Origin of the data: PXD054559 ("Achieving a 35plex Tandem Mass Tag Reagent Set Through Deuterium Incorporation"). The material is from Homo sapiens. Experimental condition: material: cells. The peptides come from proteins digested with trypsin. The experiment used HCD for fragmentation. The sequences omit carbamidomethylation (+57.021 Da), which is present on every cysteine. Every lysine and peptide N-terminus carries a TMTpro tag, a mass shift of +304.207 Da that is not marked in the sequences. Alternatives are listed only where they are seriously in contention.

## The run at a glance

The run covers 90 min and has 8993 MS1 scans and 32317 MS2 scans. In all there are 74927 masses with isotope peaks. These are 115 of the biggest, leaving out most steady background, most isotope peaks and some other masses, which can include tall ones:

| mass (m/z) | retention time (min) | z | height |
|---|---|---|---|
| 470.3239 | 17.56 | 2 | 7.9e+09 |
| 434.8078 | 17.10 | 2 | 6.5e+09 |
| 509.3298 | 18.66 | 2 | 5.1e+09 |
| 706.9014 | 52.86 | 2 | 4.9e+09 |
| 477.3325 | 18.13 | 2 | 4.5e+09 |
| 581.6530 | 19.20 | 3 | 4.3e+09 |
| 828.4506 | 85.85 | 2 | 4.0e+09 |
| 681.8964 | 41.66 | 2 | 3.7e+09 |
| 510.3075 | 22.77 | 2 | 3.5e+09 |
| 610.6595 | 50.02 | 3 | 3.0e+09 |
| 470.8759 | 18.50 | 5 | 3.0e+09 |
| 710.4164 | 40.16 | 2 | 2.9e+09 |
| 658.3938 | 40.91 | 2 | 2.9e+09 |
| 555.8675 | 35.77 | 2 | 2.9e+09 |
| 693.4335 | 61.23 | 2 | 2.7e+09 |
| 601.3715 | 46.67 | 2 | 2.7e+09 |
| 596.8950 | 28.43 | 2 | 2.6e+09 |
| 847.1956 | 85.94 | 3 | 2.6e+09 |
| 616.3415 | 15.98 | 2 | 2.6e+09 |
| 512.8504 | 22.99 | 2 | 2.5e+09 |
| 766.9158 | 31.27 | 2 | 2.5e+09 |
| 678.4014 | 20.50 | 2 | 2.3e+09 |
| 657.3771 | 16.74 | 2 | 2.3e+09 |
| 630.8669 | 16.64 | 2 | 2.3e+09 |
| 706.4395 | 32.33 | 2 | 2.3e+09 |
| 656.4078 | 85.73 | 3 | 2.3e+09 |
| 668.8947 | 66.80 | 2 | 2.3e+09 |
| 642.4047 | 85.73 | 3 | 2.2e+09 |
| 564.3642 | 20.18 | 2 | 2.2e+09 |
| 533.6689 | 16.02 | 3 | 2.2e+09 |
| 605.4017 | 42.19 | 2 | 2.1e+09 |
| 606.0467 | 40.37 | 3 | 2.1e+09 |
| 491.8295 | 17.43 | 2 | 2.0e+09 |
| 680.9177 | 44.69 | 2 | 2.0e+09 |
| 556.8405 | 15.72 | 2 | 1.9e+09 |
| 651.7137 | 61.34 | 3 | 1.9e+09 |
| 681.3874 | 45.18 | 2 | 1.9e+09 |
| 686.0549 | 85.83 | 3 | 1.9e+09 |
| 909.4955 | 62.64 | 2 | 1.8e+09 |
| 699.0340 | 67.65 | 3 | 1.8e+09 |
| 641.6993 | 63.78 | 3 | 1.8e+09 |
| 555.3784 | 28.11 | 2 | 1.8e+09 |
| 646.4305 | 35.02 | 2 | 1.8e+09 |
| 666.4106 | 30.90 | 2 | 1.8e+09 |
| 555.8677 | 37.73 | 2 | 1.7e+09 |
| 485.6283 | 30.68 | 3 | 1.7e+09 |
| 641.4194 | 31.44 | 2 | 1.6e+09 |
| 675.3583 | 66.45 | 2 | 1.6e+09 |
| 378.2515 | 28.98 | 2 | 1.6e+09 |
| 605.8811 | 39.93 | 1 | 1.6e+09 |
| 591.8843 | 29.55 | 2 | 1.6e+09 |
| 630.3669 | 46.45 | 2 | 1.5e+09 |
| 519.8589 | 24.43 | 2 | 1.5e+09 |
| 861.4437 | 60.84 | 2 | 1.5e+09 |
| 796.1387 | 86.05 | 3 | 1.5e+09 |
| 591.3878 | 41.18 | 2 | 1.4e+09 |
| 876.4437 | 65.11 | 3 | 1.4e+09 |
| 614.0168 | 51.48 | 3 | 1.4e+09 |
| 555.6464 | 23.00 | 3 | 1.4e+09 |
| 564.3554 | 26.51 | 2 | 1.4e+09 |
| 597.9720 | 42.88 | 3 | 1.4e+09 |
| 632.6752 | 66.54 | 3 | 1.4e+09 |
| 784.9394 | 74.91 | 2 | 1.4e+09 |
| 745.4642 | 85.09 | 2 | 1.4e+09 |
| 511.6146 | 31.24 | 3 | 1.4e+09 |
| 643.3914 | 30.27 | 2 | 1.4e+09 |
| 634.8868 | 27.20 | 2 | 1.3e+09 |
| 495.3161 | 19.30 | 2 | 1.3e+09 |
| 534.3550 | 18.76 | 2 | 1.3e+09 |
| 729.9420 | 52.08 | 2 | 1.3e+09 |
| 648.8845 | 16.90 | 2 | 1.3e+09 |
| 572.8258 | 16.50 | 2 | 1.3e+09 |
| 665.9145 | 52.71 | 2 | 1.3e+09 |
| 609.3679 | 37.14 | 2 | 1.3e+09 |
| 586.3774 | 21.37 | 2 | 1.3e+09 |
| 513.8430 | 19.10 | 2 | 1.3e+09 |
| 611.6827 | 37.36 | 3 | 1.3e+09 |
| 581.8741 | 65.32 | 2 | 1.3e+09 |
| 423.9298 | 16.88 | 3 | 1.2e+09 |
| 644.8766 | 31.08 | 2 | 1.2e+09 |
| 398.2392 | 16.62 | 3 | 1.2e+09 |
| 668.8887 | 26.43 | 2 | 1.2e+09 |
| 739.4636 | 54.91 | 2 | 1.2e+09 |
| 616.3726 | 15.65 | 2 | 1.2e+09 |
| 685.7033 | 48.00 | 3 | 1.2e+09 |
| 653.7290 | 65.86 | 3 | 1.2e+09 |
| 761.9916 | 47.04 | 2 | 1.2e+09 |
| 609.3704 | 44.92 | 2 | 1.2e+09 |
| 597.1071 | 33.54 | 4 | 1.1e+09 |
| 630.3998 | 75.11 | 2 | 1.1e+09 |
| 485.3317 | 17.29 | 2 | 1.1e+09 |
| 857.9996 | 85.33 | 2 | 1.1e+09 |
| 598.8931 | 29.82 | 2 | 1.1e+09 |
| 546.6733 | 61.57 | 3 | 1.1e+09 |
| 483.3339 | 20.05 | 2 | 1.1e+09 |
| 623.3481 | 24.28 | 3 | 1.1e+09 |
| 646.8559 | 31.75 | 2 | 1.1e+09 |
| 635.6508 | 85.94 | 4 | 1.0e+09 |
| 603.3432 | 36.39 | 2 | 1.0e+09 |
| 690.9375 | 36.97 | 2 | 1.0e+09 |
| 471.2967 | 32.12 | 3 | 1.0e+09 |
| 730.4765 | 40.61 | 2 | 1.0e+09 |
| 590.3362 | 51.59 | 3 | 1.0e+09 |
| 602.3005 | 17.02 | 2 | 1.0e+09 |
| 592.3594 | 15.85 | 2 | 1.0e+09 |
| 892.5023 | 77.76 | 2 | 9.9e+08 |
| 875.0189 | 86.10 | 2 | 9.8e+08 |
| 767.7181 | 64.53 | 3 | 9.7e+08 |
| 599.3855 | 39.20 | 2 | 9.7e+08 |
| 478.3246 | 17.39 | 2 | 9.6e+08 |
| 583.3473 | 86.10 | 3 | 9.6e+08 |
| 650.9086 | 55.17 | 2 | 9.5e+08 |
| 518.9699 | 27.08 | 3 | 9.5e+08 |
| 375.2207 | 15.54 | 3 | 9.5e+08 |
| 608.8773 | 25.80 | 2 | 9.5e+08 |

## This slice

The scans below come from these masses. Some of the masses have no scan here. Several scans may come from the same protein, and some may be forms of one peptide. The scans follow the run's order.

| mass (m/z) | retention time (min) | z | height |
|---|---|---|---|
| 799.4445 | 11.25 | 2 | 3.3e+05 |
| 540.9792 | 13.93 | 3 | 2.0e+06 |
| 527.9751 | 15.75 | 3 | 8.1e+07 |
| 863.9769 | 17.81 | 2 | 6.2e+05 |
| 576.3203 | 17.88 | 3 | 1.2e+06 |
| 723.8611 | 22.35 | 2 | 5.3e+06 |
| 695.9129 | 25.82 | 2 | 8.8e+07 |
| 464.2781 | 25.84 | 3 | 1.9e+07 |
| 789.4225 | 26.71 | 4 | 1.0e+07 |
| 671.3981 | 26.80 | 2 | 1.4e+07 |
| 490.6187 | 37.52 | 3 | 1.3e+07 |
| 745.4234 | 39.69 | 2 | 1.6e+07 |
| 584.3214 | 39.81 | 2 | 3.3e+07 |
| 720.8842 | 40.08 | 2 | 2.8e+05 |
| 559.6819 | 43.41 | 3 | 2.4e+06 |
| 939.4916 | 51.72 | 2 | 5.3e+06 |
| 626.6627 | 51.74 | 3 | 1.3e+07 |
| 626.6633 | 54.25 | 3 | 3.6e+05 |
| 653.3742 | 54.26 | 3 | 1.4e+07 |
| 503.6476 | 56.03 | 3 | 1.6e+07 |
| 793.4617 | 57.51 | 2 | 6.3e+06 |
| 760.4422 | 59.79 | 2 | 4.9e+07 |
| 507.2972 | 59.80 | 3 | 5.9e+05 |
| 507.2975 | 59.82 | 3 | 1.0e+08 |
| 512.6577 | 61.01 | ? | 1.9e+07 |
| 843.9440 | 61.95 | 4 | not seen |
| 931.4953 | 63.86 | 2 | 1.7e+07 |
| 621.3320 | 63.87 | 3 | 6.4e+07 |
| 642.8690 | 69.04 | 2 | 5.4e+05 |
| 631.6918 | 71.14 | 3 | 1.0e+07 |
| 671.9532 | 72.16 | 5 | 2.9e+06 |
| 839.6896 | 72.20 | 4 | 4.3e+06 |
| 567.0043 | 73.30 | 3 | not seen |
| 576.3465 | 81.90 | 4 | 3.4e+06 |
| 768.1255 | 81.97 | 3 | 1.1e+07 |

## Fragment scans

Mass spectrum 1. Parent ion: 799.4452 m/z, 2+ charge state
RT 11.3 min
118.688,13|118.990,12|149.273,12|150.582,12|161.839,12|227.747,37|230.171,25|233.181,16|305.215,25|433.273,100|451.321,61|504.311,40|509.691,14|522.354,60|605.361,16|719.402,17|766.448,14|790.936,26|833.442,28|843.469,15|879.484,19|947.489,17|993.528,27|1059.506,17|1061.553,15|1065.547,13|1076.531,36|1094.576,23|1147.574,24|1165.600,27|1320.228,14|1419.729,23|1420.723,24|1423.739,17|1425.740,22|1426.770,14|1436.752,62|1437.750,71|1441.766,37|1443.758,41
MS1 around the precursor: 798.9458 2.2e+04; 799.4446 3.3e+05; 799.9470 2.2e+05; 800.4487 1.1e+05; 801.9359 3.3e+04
Annotation: y(1) +K 451.321, y(2) +A 522.354, y(5) +NNE 879.484, y(6) +N 993.528, y(7) +T 1094.576, b(1) +Q 433.273, b(2) +A 504.311, b(3) +T 605.361, b(4) +N 719.402, b(5) +N 833.442, b(6) +N 947.489, b(7) +E 1076.531, b(8) +A 1147.574, b(7)-NH3 1059.506, precursor-NH3++ 790.936, cleaved tag 305.215
Leading candidate: QATNNNEAK
Confidence: high
Other contenders: none in contention

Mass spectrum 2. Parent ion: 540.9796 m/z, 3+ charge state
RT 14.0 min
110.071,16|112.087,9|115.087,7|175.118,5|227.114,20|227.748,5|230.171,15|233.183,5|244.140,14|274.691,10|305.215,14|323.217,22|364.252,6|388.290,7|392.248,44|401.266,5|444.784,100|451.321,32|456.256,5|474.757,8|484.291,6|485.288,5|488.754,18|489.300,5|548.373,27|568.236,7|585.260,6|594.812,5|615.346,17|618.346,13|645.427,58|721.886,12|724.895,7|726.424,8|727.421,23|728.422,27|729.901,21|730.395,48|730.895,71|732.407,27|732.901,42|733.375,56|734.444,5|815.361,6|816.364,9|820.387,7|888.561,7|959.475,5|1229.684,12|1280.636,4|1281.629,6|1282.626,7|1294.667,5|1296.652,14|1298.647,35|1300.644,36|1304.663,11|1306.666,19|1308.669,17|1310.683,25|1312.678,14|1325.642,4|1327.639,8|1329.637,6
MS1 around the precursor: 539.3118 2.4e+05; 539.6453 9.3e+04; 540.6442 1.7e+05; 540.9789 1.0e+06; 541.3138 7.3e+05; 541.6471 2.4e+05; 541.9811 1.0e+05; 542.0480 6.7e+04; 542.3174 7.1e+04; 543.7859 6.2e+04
Annotation: y(1) +K 451.321, y(2) +P 548.373, y(2)++ 274.691, y(3) +P 645.427, y(3)++ 323.217, y(4)++ +R 401.266, y(5) +S 888.561, y(5)++ 444.784, y(8) +PED 1229.684, y(8)++ 615.346, b(1) +S 392.248, b(2) +P 489.300, b(3) +E 618.346, b(4) +D 733.375, b(6)++ +SR 488.754, b(6)-NH3 959.475, a(1) 364.252, internal-PEDSR 585.260, immonium R-NH3 112.087, cleaved tag 305.215
Leading candidate: SPEDSRPPK
Confidence: high
Other contenders: none in contention

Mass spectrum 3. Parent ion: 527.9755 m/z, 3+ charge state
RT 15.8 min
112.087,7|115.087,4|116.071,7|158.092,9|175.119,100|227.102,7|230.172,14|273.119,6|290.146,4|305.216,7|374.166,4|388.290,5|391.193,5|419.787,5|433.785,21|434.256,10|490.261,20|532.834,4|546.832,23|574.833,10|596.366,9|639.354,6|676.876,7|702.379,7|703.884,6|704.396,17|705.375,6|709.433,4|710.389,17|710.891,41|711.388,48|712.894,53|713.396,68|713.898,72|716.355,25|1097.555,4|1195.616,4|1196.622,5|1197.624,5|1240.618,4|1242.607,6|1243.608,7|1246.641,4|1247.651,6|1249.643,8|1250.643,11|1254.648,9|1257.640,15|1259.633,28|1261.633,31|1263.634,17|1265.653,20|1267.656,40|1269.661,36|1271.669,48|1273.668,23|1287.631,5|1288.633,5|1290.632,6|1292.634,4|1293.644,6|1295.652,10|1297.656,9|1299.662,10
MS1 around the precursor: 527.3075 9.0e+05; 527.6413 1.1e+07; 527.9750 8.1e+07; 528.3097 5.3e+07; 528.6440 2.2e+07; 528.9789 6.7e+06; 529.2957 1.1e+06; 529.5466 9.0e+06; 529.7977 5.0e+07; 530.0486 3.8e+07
Annotation: y(1) +R 175.119, y(2) +D 290.146, y(3) +T 391.193, y(4) +V 490.261, y(6) +PE 716.355, y(7)++ +K 574.833, b(1) +E 434.256, b(2)++ +K 433.785, b(4)++ +PE 546.832, b(5)++ +V 596.366, b(7)++ +TD 704.396, y(1)-NH3 158.092, y(2)-NH3 273.119, y(3)-NH3 374.166, immonium R-NH3 112.087, cleaved tag 305.216
Leading candidate: EKPEVTDR
Confidence: high
Other contenders: none in contention

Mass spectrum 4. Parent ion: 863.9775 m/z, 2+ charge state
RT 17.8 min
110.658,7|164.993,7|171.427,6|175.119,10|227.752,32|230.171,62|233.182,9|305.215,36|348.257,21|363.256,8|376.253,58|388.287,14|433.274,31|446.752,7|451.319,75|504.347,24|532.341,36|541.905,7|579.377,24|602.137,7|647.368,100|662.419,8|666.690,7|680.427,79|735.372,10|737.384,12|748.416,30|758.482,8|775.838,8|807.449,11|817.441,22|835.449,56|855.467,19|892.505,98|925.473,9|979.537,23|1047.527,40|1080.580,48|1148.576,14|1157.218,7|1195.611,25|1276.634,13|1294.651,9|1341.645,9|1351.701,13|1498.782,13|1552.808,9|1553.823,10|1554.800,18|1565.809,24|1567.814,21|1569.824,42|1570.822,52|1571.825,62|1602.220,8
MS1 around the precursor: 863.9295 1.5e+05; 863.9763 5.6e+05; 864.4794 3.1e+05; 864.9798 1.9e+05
Annotation: y(1) +K 451.319, y(2) +Q 579.377, y(3) +T 680.427, y(5) +PD 892.505, y(5)++ 446.752, y(6) +S 979.537, y(7) +T 1080.580, y(8) +D 1195.611, y(10) +GV 1351.701, b(1) +A 376.253, b(2) +G 433.274, b(3) +V 532.341, b(4) +D 647.368, b(5) +T 748.416, b(6) +S 835.449, b(8) +PD 1047.527, b(9) +T 1148.576, b(10) +Q 1276.634, y(3)-H2O 662.419, b(6)-H2O 817.441, a(1) 348.257, a(3) 504.347, a(6) 807.449, precursor-NH3++ 855.467, cleaved tag 305.215
Leading candidate: AGVDTSPDTQK
Confidence: high
Other contenders: none in contention

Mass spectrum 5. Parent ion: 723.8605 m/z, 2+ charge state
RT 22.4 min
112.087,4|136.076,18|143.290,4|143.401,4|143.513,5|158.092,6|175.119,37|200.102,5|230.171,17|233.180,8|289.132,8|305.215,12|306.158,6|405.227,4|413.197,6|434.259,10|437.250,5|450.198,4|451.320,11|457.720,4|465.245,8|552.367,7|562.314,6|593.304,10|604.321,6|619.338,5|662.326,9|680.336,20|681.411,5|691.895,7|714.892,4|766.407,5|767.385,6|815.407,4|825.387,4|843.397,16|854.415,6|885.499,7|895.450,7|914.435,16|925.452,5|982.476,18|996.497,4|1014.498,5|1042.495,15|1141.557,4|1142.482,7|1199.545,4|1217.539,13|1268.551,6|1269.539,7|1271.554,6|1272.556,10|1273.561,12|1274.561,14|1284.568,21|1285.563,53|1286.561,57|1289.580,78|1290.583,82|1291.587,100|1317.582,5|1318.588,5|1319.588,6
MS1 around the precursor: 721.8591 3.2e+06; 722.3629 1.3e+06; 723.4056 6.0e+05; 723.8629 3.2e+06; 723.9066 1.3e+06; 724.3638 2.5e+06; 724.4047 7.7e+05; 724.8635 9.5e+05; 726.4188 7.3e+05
Annotation: y(1) +R 175.119, y(2) +M 306.158, y(3) +V 405.227, y(5) +AQ 604.321, y(6) +Y 767.385, y(7) +S 854.415, y(8) +A 925.452, y(9) +G 982.476, b(1) +C 465.245, b(3) +GA 593.304, b(4) +S 680.336, b(5) +Y 843.397, b(6) +A 914.435, b(7) +Q 1042.495, b(8) +V 1141.557, y(1)-NH3 158.092, y(2)-NH3 289.132, b(4)-H2O 662.326, b(5)-H2O 825.387, a(1) 437.250, a(5) 815.407, a(7) 1014.498, internal-SYAQ 450.198, immonium R-NH3 112.087, immonium Y 136.076, cleaved tag 305.215
Leading candidate: CGASYAQVMR
Confidence: high
Other contenders: none in contention

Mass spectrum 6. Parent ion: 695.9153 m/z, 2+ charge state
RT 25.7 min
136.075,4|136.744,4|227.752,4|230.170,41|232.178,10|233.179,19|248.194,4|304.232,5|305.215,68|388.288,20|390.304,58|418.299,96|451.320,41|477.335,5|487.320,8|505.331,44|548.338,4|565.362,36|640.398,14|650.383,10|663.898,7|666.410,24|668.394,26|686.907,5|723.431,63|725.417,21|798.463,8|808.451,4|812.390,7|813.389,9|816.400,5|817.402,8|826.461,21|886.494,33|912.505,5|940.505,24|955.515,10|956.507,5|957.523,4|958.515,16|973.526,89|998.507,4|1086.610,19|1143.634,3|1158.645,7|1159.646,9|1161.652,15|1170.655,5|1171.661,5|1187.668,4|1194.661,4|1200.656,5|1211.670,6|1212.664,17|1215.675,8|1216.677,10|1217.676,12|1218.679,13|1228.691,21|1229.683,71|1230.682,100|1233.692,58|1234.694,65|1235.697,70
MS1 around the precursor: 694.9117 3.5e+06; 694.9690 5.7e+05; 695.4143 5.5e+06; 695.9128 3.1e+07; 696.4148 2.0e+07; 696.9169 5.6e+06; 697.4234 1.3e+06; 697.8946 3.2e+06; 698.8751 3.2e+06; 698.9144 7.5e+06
Annotation: y(1) +K 451.320, y(2) +N 565.362, y(3) +T 666.410, y(4) +G 723.431, y(5) +Y 886.494, y(6) +S 973.526, b(1) +I 418.299, b(2) +S 505.331, b(3) +Y 668.394, b(4) +G 725.417, b(5) +T 826.461, b(6) +N 940.505, y(2)-NH3 548.338, y(6)-H2O 955.515, y(6)-NH3 956.507, b(2)-H2O 487.320, b(3)-H2O 650.383, b(5)-H2O 808.451, a(1) 390.304, a(2) 477.335, a(3) 640.398, a(5) 798.463, a(6) 912.505, precursor-H2O++ 686.907, immonium Y 136.075, cleaved tag 305.215
Leading candidate: ISYGTNK
Confidence: high
Other contenders: none in contention

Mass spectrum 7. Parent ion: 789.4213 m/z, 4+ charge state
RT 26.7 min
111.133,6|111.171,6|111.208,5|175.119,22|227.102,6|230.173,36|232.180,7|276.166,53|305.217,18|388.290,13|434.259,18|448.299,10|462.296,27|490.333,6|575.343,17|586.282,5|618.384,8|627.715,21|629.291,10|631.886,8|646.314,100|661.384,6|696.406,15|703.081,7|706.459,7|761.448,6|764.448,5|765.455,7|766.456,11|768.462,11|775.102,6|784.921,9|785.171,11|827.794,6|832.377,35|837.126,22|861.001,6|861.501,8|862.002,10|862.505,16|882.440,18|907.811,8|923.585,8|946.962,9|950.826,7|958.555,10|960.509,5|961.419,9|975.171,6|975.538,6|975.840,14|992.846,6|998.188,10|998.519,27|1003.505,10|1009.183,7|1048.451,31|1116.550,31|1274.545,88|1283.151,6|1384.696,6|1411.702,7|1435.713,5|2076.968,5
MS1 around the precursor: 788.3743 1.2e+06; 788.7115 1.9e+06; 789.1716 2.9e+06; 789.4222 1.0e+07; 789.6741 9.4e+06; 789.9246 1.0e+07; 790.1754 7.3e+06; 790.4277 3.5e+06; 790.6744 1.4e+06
Annotation: y(1) +R 175.119, y(2) +T 276.166, y(6) 646.314, y(8) +GE 832.377, y(9) +E 961.419, y(10) +S 1048.451, y(12) +PE 1274.545, y(14)++ +GK 882.440, y(15)++ +E 946.962, y(16)++ +I 1003.505, y(18)++ +PE 1116.550, y(20)+++ +GK 907.811, b(1) +E 434.259, b(3) +GK 923.585, b(3)++ 462.296, b(5)++ +PE 575.343, b(6)++ +I 631.886, b(7)++ +E 696.406, b(9)+++ +GK 627.715, b(11)+++ +PE 703.081, b(13)+++ +SE 775.102, b(15)+++ +GE 837.126, b(19)+++ 960.509, y(6)-NH3 629.291, precursor-H2O++++ 784.921, precursor-NH3++++ 785.171, internal-PE 227.102, internal-GK 490.333, internal-PEIEGK 958.555, cleaved tag 305.217
Leading candidate: EGKPEIEGKPESEGEPGSETR
Confidence: high
Other contenders: none in contention

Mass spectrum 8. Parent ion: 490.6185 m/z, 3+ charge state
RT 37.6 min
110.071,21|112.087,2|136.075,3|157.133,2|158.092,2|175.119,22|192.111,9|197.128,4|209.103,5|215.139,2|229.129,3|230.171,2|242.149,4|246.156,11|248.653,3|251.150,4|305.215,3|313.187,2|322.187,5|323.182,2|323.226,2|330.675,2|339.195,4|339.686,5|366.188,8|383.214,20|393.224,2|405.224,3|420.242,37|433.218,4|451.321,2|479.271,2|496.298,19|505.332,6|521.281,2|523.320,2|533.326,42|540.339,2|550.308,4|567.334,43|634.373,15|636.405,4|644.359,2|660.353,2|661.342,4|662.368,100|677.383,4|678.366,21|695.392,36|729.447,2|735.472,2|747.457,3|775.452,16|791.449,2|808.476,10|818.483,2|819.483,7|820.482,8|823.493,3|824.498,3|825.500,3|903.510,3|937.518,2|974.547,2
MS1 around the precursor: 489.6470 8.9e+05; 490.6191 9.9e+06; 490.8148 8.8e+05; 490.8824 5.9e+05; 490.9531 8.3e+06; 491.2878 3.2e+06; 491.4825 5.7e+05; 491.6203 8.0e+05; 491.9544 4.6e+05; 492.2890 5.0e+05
Annotation: y(1) +R 175.119, y(2) +A 246.156, y(3) +H 383.214, y(3)++ 192.111, y(4) +L 496.298, y(4)++ 248.653, y(5) +A 567.334, y(6) +Q 695.392, y(7) +I 808.476, y(8) +E 937.518, b(1) +D 420.242, b(2) +L 533.326, b(3) +E 662.368, b(4) +I 775.452, b(5) +Q 903.510, b(6) +A 974.547, y(1)-NH3 158.092, y(2)-NH3 229.129, y(3)-NH3 366.188, y(4)-NH3 479.271, y(5)-NH3 550.308, y(6)-NH3 678.366, y(6)-NH3++ 339.686, y(7)-NH3 791.449, b(3)-H2O 644.359, a(2) 505.332, a(3) 634.373, a(4) 747.457, internal-HA 209.103, internal-IQ 242.149, internal-LH 251.150, internal-IQA 313.187, internal-ALH 322.187, internal-ALHA 393.224, immonium H 110.071, immonium R-NH3 112.087, cleaved tag 305.215
Leading candidate: DLEIQALHAR
Confidence: high
Other contenders: none in contention

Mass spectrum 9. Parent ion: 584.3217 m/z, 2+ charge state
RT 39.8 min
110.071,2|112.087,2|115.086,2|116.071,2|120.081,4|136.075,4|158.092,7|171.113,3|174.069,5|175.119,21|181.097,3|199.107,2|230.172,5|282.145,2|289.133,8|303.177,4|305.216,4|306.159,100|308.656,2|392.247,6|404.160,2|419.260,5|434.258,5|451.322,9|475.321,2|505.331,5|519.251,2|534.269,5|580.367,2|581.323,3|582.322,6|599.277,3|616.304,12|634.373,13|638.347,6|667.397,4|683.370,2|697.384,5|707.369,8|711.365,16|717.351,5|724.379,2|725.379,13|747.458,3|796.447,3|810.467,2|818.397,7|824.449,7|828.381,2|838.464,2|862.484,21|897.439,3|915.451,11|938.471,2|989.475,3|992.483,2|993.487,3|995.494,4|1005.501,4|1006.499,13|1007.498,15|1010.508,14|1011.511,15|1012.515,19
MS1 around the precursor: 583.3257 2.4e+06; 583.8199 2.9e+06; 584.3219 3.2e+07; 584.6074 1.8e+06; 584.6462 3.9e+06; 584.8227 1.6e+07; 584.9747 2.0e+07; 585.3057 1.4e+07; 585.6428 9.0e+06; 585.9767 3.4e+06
Annotation: y(1) +R 175.119, y(2) +M 306.159, y(4) +LD 534.269, b(1) +S 392.247, b(2) +I 505.331, b(3) +E 634.373, b(4) +L 747.458, b(5) +D 862.484, y(1)-NH3 158.092, y(2)-NH3 289.133, y(3)-NH3 404.160, immonium R-NH3 112.087, cleaved tag 305.216
Leading candidate: SIELDMR
Confidence: high
Other contenders: none in contention

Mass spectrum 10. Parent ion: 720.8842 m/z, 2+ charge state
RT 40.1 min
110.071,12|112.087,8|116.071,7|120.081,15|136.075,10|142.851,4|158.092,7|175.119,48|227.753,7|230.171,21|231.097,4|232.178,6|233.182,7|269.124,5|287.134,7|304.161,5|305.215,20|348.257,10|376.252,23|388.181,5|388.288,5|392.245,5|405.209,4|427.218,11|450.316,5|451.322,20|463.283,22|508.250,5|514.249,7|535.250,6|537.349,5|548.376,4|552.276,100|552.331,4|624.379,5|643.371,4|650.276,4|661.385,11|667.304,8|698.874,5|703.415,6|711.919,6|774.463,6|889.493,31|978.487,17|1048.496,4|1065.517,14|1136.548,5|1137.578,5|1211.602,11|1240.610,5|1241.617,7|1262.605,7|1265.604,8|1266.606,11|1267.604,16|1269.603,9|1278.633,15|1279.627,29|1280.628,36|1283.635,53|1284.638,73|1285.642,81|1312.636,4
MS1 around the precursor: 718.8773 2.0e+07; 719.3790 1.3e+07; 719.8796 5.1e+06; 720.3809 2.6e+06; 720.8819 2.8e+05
Annotation: y(1) +R 175.119, y(2) +E 304.161, y(3) +T 405.209, y(4) +F 552.276, y(5) +D 667.304, y(8) +PTL 978.487, y(9) +S 1065.517, b(1) +A 376.252, b(2) +S 463.283, b(4) +PT 661.385, b(5) +L 774.463, b(6) +D 889.493, y(1)-NH3 158.092, y(2)-NH3 287.134, y(3)-NH3 388.181, y(4)-NH3 535.250, y(5)-NH3 650.276, y(9)-NH3 1048.496, b(4)-H2O 643.371, a(1) 348.257, internal-PTLD 427.218, immonium R-NH3 112.087, immonium F 120.081, cleaved tag 305.215
Leading candidate: ASPTLDFTER
Confidence: high
Other contenders: none in contention

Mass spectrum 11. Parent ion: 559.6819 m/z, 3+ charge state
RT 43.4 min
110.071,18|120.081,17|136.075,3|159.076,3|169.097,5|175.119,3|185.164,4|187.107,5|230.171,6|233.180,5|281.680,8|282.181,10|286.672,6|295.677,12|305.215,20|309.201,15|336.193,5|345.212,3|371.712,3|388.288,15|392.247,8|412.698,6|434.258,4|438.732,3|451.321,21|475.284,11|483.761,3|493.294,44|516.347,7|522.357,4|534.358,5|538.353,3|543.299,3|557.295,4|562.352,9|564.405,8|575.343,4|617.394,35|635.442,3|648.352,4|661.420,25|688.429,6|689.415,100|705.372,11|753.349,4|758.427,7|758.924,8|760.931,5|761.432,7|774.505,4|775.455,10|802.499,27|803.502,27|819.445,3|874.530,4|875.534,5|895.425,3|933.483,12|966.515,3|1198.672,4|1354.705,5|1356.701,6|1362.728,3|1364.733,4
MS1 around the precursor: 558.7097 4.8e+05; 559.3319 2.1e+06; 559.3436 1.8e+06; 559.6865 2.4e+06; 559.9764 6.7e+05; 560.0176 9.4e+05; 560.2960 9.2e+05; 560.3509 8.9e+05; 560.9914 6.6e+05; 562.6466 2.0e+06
Annotation: y(1) +K 451.321, b(2)++ +RE 295.677, b(3) +V 689.415, b(3)++ 345.212, b(4) +L 802.499, y(8)-H2O 1198.672, b(2)-H2O++ 286.672, a(2) 562.352, a(3) 661.420, a(4) 774.505, b(4) 13C 803.502
Leading candidate: REVLNNPVK
Confidence: medium
Other contenders: none in contention

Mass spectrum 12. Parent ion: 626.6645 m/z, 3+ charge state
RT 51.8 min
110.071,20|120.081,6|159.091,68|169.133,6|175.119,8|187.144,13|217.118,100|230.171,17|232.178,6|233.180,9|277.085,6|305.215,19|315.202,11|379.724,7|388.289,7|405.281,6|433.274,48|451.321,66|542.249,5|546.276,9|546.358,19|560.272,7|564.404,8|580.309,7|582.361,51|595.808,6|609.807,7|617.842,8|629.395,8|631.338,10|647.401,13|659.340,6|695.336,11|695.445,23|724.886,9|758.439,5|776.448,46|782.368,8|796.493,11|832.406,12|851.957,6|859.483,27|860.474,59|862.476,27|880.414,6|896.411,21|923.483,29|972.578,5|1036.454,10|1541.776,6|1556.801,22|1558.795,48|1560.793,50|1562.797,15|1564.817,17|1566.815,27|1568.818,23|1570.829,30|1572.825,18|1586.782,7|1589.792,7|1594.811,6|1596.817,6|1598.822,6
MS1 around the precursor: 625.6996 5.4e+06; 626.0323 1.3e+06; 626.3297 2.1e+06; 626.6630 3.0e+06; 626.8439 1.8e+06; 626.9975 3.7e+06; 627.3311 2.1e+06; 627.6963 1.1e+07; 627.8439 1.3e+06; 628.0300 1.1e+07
Annotation: y(1) +K 451.321, y(2) +M 582.361, y(3) +L 695.445, y(4) +T 796.493, b(1) +Q 433.274, b(2) +M[Oxidation] 580.309, b(3) +D 695.336, b(4) +S 782.368, b(5) +N 896.411, b(3)-CH4SO 631.338, a(1) 405.281, immonium W 159.091, cleaved tag 305.215
Leading candidate: QM[Oxidation]DSNWTLMK
Confidence: high
Other contenders: none in contention

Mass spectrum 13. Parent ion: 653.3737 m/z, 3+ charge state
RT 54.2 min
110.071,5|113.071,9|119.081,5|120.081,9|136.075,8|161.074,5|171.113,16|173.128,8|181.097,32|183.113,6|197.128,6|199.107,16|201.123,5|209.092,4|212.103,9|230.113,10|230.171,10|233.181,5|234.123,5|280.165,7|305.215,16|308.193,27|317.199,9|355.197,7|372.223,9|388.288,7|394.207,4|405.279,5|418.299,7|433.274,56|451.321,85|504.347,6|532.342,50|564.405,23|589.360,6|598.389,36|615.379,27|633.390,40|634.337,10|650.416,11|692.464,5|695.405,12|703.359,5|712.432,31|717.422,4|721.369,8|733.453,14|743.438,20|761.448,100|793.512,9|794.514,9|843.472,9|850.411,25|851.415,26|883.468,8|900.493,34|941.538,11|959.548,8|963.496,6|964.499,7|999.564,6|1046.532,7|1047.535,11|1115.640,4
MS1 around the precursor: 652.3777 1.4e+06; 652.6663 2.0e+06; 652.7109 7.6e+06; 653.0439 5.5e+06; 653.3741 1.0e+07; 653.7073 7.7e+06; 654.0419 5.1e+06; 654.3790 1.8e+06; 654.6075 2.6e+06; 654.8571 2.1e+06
Annotation: y(1) +K 451.321, y(2) +F 598.389, y(3) +N 712.432, y(4) +M 843.472, y(5) +G 900.493, y(6) +V 999.564, b(1) +Q 433.274, b(2) +V 532.342, b(3) +T 633.390, b(4) +Q 761.448, b(6) +PT 959.548, b(8) +VG 1115.640, y(3)-NH3 695.405, y(5)-NH3 883.468, b(3)-H2O 615.379, b(4)-H2O 743.438, b(6)-H2O 941.538, a(1) 405.279, a(2) 504.347, a(4) 733.453, internal-PT-CO 171.113, internal-VT-CO 173.128, internal-PT-H2O 181.097, internal-VT-H2O 183.113, internal-PT 199.107, internal-VT 201.123, internal-TQ-H2O 212.103, internal-TQ 230.113, internal-PTVG 355.197, immonium F 120.081, cleaved tag 305.215
Leading candidate: QVTQPTVGMNFK
Confidence: high
Other contenders: none in contention

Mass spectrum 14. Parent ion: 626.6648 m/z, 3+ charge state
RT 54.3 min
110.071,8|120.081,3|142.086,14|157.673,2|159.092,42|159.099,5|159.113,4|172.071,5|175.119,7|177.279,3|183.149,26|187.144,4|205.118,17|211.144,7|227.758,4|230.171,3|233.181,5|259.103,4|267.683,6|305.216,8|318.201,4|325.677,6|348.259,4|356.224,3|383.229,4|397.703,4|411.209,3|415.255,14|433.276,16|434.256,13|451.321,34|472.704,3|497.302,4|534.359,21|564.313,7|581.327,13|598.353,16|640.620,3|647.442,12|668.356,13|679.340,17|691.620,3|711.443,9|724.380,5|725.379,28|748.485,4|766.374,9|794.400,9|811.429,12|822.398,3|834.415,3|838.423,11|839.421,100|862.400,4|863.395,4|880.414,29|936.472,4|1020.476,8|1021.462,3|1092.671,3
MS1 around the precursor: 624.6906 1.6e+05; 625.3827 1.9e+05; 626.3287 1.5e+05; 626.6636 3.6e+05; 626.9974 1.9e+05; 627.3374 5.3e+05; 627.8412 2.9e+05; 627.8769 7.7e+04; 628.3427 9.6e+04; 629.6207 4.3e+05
Annotation: y(1) +K 451.321, y(2) +M[Oxidation] 598.353, y(3) +L 711.443, y(3)++ 356.224, b(1) +Q 433.276, b(2) +M 564.313, b(3) +D 679.340, b(4) +S 766.374, b(5) +N 880.414, y(2)-CH4SO 534.359, y(2)-NH3 581.327, y(3)-CH4SO 647.442, y(4)-CH4SO 748.485, b(5)-H2O 862.400, b(5)-NH3 863.395, immonium W 159.092, cleaved tag 305.216
Leading candidate: QMDSNWTLM[Oxidation]K
Confidence: high
Other contenders: none in contention

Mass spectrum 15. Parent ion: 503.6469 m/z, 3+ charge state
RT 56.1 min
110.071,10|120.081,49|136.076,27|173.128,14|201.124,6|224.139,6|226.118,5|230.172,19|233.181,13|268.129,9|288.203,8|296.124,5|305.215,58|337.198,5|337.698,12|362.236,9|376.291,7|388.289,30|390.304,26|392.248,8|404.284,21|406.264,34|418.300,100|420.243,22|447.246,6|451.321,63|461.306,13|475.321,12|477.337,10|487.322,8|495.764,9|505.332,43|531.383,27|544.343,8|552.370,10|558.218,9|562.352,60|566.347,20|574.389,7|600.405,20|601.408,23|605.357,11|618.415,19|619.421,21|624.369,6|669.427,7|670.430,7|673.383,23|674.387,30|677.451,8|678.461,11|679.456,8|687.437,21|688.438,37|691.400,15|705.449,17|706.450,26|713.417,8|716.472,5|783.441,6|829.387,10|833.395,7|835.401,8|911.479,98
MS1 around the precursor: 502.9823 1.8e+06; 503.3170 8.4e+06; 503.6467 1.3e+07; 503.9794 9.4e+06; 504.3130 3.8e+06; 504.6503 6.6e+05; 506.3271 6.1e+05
Annotation: no assignments
Leading candidate: unidentified

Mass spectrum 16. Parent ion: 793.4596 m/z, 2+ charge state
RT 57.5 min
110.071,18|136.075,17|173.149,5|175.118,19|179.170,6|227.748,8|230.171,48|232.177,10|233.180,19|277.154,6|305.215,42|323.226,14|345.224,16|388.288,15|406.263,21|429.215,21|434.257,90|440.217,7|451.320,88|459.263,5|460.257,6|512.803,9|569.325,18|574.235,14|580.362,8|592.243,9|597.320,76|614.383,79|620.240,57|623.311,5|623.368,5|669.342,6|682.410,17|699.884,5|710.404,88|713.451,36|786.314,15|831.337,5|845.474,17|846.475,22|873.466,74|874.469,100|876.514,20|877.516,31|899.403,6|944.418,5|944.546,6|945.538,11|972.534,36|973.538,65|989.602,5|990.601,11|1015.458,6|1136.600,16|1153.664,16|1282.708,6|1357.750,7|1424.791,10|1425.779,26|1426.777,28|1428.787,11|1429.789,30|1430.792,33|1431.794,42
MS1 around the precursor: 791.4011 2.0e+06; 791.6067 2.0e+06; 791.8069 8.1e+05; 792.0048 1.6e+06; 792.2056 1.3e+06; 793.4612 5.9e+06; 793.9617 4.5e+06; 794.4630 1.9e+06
Annotation: y(1) +K 451.320, y(2) +Y 614.383, y(3) +V 713.451, y(4) +Y 876.514, y(5) +L 989.602, b(1) +E 434.257, b(2) +Y 597.320, b(3) +L 710.404, b(4) +Y 873.466, b(5) +V 972.534, a(1) 406.263, a(2) 569.325, a(3) 682.410, a(4) 845.474, a(5) 944.546, internal-YL 277.154, internal-YLY 440.217, immonium Y 136.075, cleaved tag 305.215
Leading candidate: EYLYVYK
Confidence: high
Other contenders: none in contention

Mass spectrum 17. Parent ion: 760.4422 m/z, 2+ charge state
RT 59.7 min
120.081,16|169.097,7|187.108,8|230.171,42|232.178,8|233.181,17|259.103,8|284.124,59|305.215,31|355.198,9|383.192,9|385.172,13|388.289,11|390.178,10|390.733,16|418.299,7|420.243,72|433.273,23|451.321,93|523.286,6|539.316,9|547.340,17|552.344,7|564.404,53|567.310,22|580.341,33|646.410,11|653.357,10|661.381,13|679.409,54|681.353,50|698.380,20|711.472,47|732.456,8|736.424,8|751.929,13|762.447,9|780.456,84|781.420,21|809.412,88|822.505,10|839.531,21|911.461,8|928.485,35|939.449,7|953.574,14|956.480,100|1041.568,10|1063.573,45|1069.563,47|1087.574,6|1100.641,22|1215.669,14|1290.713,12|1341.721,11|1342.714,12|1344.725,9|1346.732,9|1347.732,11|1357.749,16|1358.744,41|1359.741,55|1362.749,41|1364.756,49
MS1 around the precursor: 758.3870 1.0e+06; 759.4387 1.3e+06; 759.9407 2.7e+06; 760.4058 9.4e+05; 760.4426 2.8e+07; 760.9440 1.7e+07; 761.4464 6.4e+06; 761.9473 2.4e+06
Annotation: y(1) +K 451.321, y(2) +I 564.404, y(3) +F 711.472, y(4) +Q 839.531, y(5) +N 953.574, y(6) +F 1100.641, b(1) +D 420.243, b(2) +F 567.310, b(3) +N 681.353, b(4) +Q 809.412, b(5) +F 956.480, b(6) +I 1069.563, y(4)-NH3 822.505, b(5)-NH3 939.449, a(2) 539.316, a(3) 653.357, a(4) 781.420, a(5) 928.485, a(6) 1041.568, precursor-NH3++ 751.929, internal-FNQ 390.178, immonium F 120.081, cleaved tag 305.215
Leading candidate: DFNQFIK
Confidence: high
Other contenders: none in contention

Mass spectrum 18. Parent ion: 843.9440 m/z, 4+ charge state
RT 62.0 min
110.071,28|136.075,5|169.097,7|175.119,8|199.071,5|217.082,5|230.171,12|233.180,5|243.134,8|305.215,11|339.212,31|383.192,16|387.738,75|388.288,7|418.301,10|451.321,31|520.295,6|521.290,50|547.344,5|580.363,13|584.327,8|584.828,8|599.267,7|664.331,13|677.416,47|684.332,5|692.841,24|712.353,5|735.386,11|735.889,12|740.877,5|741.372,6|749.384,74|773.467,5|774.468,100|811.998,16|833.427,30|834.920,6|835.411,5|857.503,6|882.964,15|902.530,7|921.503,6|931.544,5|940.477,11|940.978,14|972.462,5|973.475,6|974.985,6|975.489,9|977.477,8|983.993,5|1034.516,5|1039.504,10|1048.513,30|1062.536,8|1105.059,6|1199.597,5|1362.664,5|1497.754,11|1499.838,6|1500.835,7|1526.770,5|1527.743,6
Annotation: y(1) +K 451.321, y(2) +E 580.363, y(3) +P 677.416, y(3)++ 339.212, y(4) +P 774.468, y(4)++ 387.738, y(5) +M[Oxidation] 921.503, b(2) +TD 521.290, b(8) 1062.536, b(9) +H 1199.597, b(10)++ +Q 664.331, b(11)++ +G 692.841, b(12) +L 1497.754, b(12)++ 749.384, b(14)++ +PA 833.427, b(15)++ +V 882.964, b(16)++ +D 940.477, b(17)++ +S 983.993, b(18)++ +E 1048.513, b(19)++ +I 1105.059, y(5)-CH4SO 857.503, b(11)-NH3++ 684.332, b(12)-NH3++ 740.877, b(17)-H2O++ 974.985, b(17)-NH3++ 975.489, b(18)-H2O++ 1039.504, internal-PA 169.097, internal-SE-H2O 199.071, internal-SE 217.082, internal-EI 243.134, internal-PAVD 383.192, internal-PAVDSE 599.267, immonium H 110.071, cleaved tag 305.215, b(12)-NH3++ 13C 741.372, b(16)++ 13C 940.978
Leading candidate: TDPGTATNHQGLPAVDSEILEM[Oxidation]PPEK with an M+1 precursor
Confidence: fairly high
Other contenders: none in contention

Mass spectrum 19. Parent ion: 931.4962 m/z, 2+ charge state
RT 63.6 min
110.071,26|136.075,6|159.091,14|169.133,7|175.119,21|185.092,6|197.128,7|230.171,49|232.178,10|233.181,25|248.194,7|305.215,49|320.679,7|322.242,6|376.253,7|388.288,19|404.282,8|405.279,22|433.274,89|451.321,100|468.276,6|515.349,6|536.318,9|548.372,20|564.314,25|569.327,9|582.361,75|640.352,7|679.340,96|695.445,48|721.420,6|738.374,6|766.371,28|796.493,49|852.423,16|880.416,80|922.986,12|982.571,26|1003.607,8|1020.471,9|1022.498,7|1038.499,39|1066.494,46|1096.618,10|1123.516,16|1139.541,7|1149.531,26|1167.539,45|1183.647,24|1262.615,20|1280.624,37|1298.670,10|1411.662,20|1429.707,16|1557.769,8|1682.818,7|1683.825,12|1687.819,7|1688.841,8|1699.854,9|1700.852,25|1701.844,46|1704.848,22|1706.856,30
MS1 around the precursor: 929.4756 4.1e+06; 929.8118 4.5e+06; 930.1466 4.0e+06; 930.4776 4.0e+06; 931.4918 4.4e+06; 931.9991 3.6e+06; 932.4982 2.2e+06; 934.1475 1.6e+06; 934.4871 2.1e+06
Relative to scan 12, this peptide measures about 15.99 Da lighter. Recurring here: that scan's b(1), y(1), y(2), y(3) and y(4). Shifted by that mass: that scan's b(2) to 564.314, b(3) to 679.340, b(4) to 766.371, b(5) to 880.416.
Annotation: y(1) +K 451.321, y(2) +M 582.361, y(3) +L 695.445, y(4) +T 796.493, y(5) +W 982.571, y(6) +N 1096.618, y(7) +S 1183.647, y(8) +D 1298.670, y(9) +M 1429.707, b(1) +Q 433.274, b(2) +M 564.314, b(3) +D 679.340, b(4) +S 766.371, b(5) +N 880.416, b(6) +W 1066.494, b(7) +T 1167.539, b(8) +L 1280.624, b(9) +M 1411.662, b(7)-H2O 1149.531, b(8)-H2O 1262.615, a(1) 405.279, a(2) 536.318, a(4) 738.374, a(5) 852.423, a(6) 1038.499, a(7) 1139.541, precursor-NH3++ 922.986, immonium W 159.091, cleaved tag 305.215
Leading candidate: QMDSNWTLMK
Confidence: high
Other contenders: none in contention

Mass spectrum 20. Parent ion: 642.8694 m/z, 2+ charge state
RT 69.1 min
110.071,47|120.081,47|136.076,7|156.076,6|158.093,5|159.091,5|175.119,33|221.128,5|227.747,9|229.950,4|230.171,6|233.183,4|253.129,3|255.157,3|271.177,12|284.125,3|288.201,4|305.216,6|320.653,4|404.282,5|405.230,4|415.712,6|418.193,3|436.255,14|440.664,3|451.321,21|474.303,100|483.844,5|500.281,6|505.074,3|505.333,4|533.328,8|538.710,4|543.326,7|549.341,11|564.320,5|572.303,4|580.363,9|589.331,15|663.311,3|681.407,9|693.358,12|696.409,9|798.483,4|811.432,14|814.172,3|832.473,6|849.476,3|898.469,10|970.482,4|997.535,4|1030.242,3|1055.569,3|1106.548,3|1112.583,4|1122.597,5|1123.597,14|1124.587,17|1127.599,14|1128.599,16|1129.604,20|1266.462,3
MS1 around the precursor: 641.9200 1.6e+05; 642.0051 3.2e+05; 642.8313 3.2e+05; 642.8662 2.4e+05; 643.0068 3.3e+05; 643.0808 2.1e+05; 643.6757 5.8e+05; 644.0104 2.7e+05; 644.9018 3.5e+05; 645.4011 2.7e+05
Annotation: y(1) +R 175.119, y(2) +L 288.201, y(4) +SV 474.303, y(5) +N[Deamidated] 589.331, y(7) +LF 849.476, b(1) +M 436.255, b(2) +L 549.341, b(3) +F 696.409, b(4) +N[Deamidated] 811.432, b(5) +S 898.469, b(6) +V 997.535, y(1)-NH3 158.093, y(2)-NH3 271.177, y(5)-NH3 572.303, immonium F 120.081, cleaved tag 305.216
Leading candidate: MLFN[Deamidated]SVLR
Confidence: high
Other contenders: none in contention

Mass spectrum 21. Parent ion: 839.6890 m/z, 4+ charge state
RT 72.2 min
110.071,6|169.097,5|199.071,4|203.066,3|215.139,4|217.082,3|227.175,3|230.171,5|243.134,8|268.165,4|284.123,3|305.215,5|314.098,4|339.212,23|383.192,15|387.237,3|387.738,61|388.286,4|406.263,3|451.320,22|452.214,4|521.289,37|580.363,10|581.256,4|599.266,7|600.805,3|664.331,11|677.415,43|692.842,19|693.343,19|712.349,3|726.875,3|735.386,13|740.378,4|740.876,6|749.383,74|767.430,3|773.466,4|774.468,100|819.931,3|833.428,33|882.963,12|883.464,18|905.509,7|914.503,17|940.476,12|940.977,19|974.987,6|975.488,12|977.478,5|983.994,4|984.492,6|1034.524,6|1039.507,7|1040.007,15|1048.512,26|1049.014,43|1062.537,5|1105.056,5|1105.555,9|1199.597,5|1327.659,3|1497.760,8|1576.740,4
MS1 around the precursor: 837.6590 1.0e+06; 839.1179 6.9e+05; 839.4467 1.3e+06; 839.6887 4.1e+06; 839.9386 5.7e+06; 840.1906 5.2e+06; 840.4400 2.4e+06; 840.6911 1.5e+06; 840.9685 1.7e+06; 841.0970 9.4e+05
Annotation: y(1) +K 451.320, y(2) +E 580.363, y(3) +P 677.415, y(3)++ 339.212, y(4) +P 774.468, y(4)++ 387.738, y(5) +M 905.509, b(1) +T 406.263, b(2) +D 521.289, b(8) 1062.537, b(9) +H 1199.597, b(10) +Q 1327.659, b(10)++ 664.331, b(11)++ +G 692.842, b(12) +L 1497.760, b(12)++ 749.383, b(14)++ +PA 833.428, b(15)++ +V 882.963, b(16)++ +D 940.476, b(17)++ +S 983.994, b(18)++ +E 1048.512, b(19)++ +I 1105.056, b(12)-H2O++ 740.378, b(12)-NH3++ 740.876, b(17)-H2O++ 974.987, b(17)-NH3++ 975.488, b(18)-H2O++ 1039.507, b(18)-NH3++ 1040.007, internal-PA 169.097, internal-SE-H2O 199.071, internal-DS 203.066, internal-EI-CO 215.139, internal-SE 217.082, internal-IL 227.175, internal-EI 243.134, internal-GLP 268.165, internal-PAVD 383.192, internal-PAVDSE 599.266, immonium H 110.071, cleaved tag 305.215, b(11)++ 13C 693.343, b(15)++ 13C 883.464, b(16)++ 13C 940.977, b(17)++ 13C 984.492, b(18)++ 13C 1049.014, b(19)++ 13C 1105.555
Leading candidate: TDPGTATNHQGLPAVDSEILEMPPEK
Confidence: high
Other contenders: none in contention

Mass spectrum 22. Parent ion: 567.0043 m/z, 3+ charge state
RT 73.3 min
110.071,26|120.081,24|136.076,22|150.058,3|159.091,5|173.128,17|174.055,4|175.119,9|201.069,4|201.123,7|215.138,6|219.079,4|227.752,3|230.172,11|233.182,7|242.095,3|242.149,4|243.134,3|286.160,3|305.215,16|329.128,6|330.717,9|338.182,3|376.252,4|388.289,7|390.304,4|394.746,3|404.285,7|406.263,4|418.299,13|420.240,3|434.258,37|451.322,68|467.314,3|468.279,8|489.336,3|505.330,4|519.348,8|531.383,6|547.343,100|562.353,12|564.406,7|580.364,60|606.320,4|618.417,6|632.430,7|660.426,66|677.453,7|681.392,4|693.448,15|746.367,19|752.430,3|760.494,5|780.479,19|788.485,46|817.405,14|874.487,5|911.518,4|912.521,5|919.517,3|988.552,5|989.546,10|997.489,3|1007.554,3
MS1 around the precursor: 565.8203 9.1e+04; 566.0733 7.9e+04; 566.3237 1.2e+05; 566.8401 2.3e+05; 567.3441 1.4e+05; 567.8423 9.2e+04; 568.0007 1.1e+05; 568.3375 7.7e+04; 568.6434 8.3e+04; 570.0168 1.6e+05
Annotation: y(1) +K 451.322, y(2) +E 580.364, y(3) +L 693.448, y(4) +S 780.479, y(5) +M 911.518, b(1) +E 434.258, b(2) +L 547.343, b(3) +L 660.426, b(4) +Q 788.485, b(5) +M 919.517, y(2)-H2O 562.353, b(6)-H2O 988.552, a(1) 406.263, a(2) 519.348, a(3) 632.430, a(4) 760.494, internal-SL-CO 173.128, internal-MS-H2O 201.069, internal-SL 201.123, internal-LE-CO 215.138, internal-MS 219.079, internal-LQ 242.149, internal-LE 243.134, cleaved tag 305.215, y(5) 13C 912.521
Leading candidate: ELLQMSLEK
Confidence: high
Other contenders: none in contention

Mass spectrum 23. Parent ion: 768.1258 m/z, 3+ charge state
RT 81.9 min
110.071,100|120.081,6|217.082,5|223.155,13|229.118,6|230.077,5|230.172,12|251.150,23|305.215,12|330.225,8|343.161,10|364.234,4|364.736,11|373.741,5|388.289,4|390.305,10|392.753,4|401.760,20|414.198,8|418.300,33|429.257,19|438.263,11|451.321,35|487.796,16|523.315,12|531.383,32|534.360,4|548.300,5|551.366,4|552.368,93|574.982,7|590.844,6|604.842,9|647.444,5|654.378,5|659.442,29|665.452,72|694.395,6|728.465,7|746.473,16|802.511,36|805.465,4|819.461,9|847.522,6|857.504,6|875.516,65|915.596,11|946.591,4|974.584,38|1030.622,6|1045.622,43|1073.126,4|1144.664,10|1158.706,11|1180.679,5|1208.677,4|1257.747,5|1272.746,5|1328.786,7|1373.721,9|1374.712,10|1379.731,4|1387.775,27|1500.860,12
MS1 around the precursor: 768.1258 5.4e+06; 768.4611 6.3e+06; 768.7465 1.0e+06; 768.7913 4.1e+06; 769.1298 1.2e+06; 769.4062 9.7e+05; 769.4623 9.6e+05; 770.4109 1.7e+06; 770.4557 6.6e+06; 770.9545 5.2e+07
Annotation: y(1) +K 451.321, y(2) +T 552.368, y(3) +L 665.452, y(4) +H 802.511, y(4)++ 401.760, y(5) +L 915.596, y(6) +D 1030.622, y(7) +N 1144.664, y(8) +L 1257.747, y(9) +A 1328.786, b(1) +L 418.300, b(2) +I 531.383, b(3) +Q 659.442, b(4) +S 746.473, b(5) +E 875.516, b(6) +V 974.584, b(7) +A 1045.622, b(8) +L 1158.706, b(9) +N 1272.746, b(10) +D 1387.775, b(11) +L 1500.860, b(12)++ +H 819.461, y(2)-H2O 534.360, y(3)-H2O 647.444, y(4)-H2O++ 392.753, b(4)-H2O 728.465, b(5)-H2O 857.504, a(1) 390.305, a(5) 847.522, a(6) 946.591, internal-SE 217.082, internal-LH-CO 223.155, internal-EV 229.118, internal-ND 230.077, internal-LH 251.150, internal-LND 343.161, internal-LHL 364.234, internal-ALND 414.198, immonium H 110.071, cleaved tag 305.215
Leading candidate: LIQSEVALNDLHLTK
Confidence: high
Other contenders: none in contention

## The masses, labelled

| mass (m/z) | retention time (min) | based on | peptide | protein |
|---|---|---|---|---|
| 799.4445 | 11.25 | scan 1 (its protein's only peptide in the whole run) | QATNNNEAK | RDH10 (rests on one peptide) |
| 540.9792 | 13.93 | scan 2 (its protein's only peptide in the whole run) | SPEDSRPPK | GBA2 (rests on one peptide) |
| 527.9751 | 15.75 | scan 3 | EKPEVTDR | SCAF4 |
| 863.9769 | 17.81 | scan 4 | AGVDTSPDTQK | TXNRD2 |
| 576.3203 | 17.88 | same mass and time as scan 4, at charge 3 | AGVDTSPDTQK | TXNRD2 |
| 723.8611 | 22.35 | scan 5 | CGASYAQVMR | TXNRD2 |
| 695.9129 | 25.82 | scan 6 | ISYGTNK | SMARCA5 |
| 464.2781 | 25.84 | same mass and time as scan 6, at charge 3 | ISYGTNK | SMARCA5 |
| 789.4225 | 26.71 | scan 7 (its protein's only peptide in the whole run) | EGKPEIEGKPESEGEPGSETR | TCEAL4 (rests on one peptide) |
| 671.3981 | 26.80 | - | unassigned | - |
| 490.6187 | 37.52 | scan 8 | DLEIQALHAR | TRIP11 |
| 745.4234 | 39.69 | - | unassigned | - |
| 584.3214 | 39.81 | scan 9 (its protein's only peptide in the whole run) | SIELDMR | BLOC1S1 (rests on one peptide) |
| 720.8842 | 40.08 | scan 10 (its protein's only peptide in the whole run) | ASPTLDFTER | SYNJ1 (rests on one peptide) |
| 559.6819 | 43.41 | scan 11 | REVLNNPVK (uncertain) | CWC25, if the peptide is right |
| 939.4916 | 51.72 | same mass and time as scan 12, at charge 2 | QM[Oxidation]DSNWTLMK | XPNPEP1 |
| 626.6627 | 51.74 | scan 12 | QM[Oxidation]DSNWTLMK | XPNPEP1 |
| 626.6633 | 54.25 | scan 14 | QMDSNWTLM[Oxidation]K | XPNPEP1 |
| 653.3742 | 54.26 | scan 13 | QVTQPTVGMNFK | RPS17 |
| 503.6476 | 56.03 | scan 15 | unassigned | - |
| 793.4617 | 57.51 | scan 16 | EYLYVYK | TRAPPC8 |
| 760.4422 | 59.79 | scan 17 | DFNQFIK | SMARCA5 (or a close relative) |
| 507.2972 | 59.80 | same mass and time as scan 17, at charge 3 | DFNQFIK | SMARCA5 (or a close relative) |
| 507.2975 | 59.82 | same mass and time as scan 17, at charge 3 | DFNQFIK | SMARCA5 (or a close relative) |
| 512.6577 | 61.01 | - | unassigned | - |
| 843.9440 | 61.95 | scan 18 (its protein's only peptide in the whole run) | TDPGTATNHQGLPAVDSEILEM[Oxidation]PPEK with an M+1 precursor | UBXN7 (rests on one peptide) |
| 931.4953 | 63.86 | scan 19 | QMDSNWTLMK | XPNPEP1 |
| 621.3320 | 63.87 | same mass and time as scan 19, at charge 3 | QMDSNWTLMK | XPNPEP1 |
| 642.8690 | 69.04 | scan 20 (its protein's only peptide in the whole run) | MLFN[Deamidated]SVLR | DTL (rests on one peptide) |
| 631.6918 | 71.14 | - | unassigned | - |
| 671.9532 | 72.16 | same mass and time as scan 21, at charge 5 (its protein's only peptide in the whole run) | TDPGTATNHQGLPAVDSEILEMPPEK | UBXN7 (rests on one peptide) |
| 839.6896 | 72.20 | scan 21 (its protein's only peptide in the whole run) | TDPGTATNHQGLPAVDSEILEMPPEK | UBXN7 (rests on one peptide) |
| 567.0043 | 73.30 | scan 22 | ELLQMSLEK | CWC25 |
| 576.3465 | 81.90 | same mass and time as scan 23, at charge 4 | LIQSEVALNDLHLTK | TRIP11 |
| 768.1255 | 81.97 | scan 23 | LIQSEVALNDLHLTK | TRIP11 |

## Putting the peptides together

- Scans 4 and 5: 2 peptides of Thioredoxin reductase 2, mitochondrial (TXNRD2, Q9NNW7). These scans cover residues 330-340 and 483-492 of its 524 residues.
- Scans 6 and 17: 2 peptides of SWI/SNF-related matrix-associated actin-dependent regulator of chromatin subfamily A member 5 (SMARCA5, O60264). These scans cover residues 849-855 and 937-943 of its 1052 residues. 1 of the peptides could also come from a close relative.
- Scans 8 and 23: 2 peptides of Thyroid receptor-interacting protein 11 (TRIP11, Q15643). These scans cover residues 564-578 and 1065-1074 of its 1979 residues.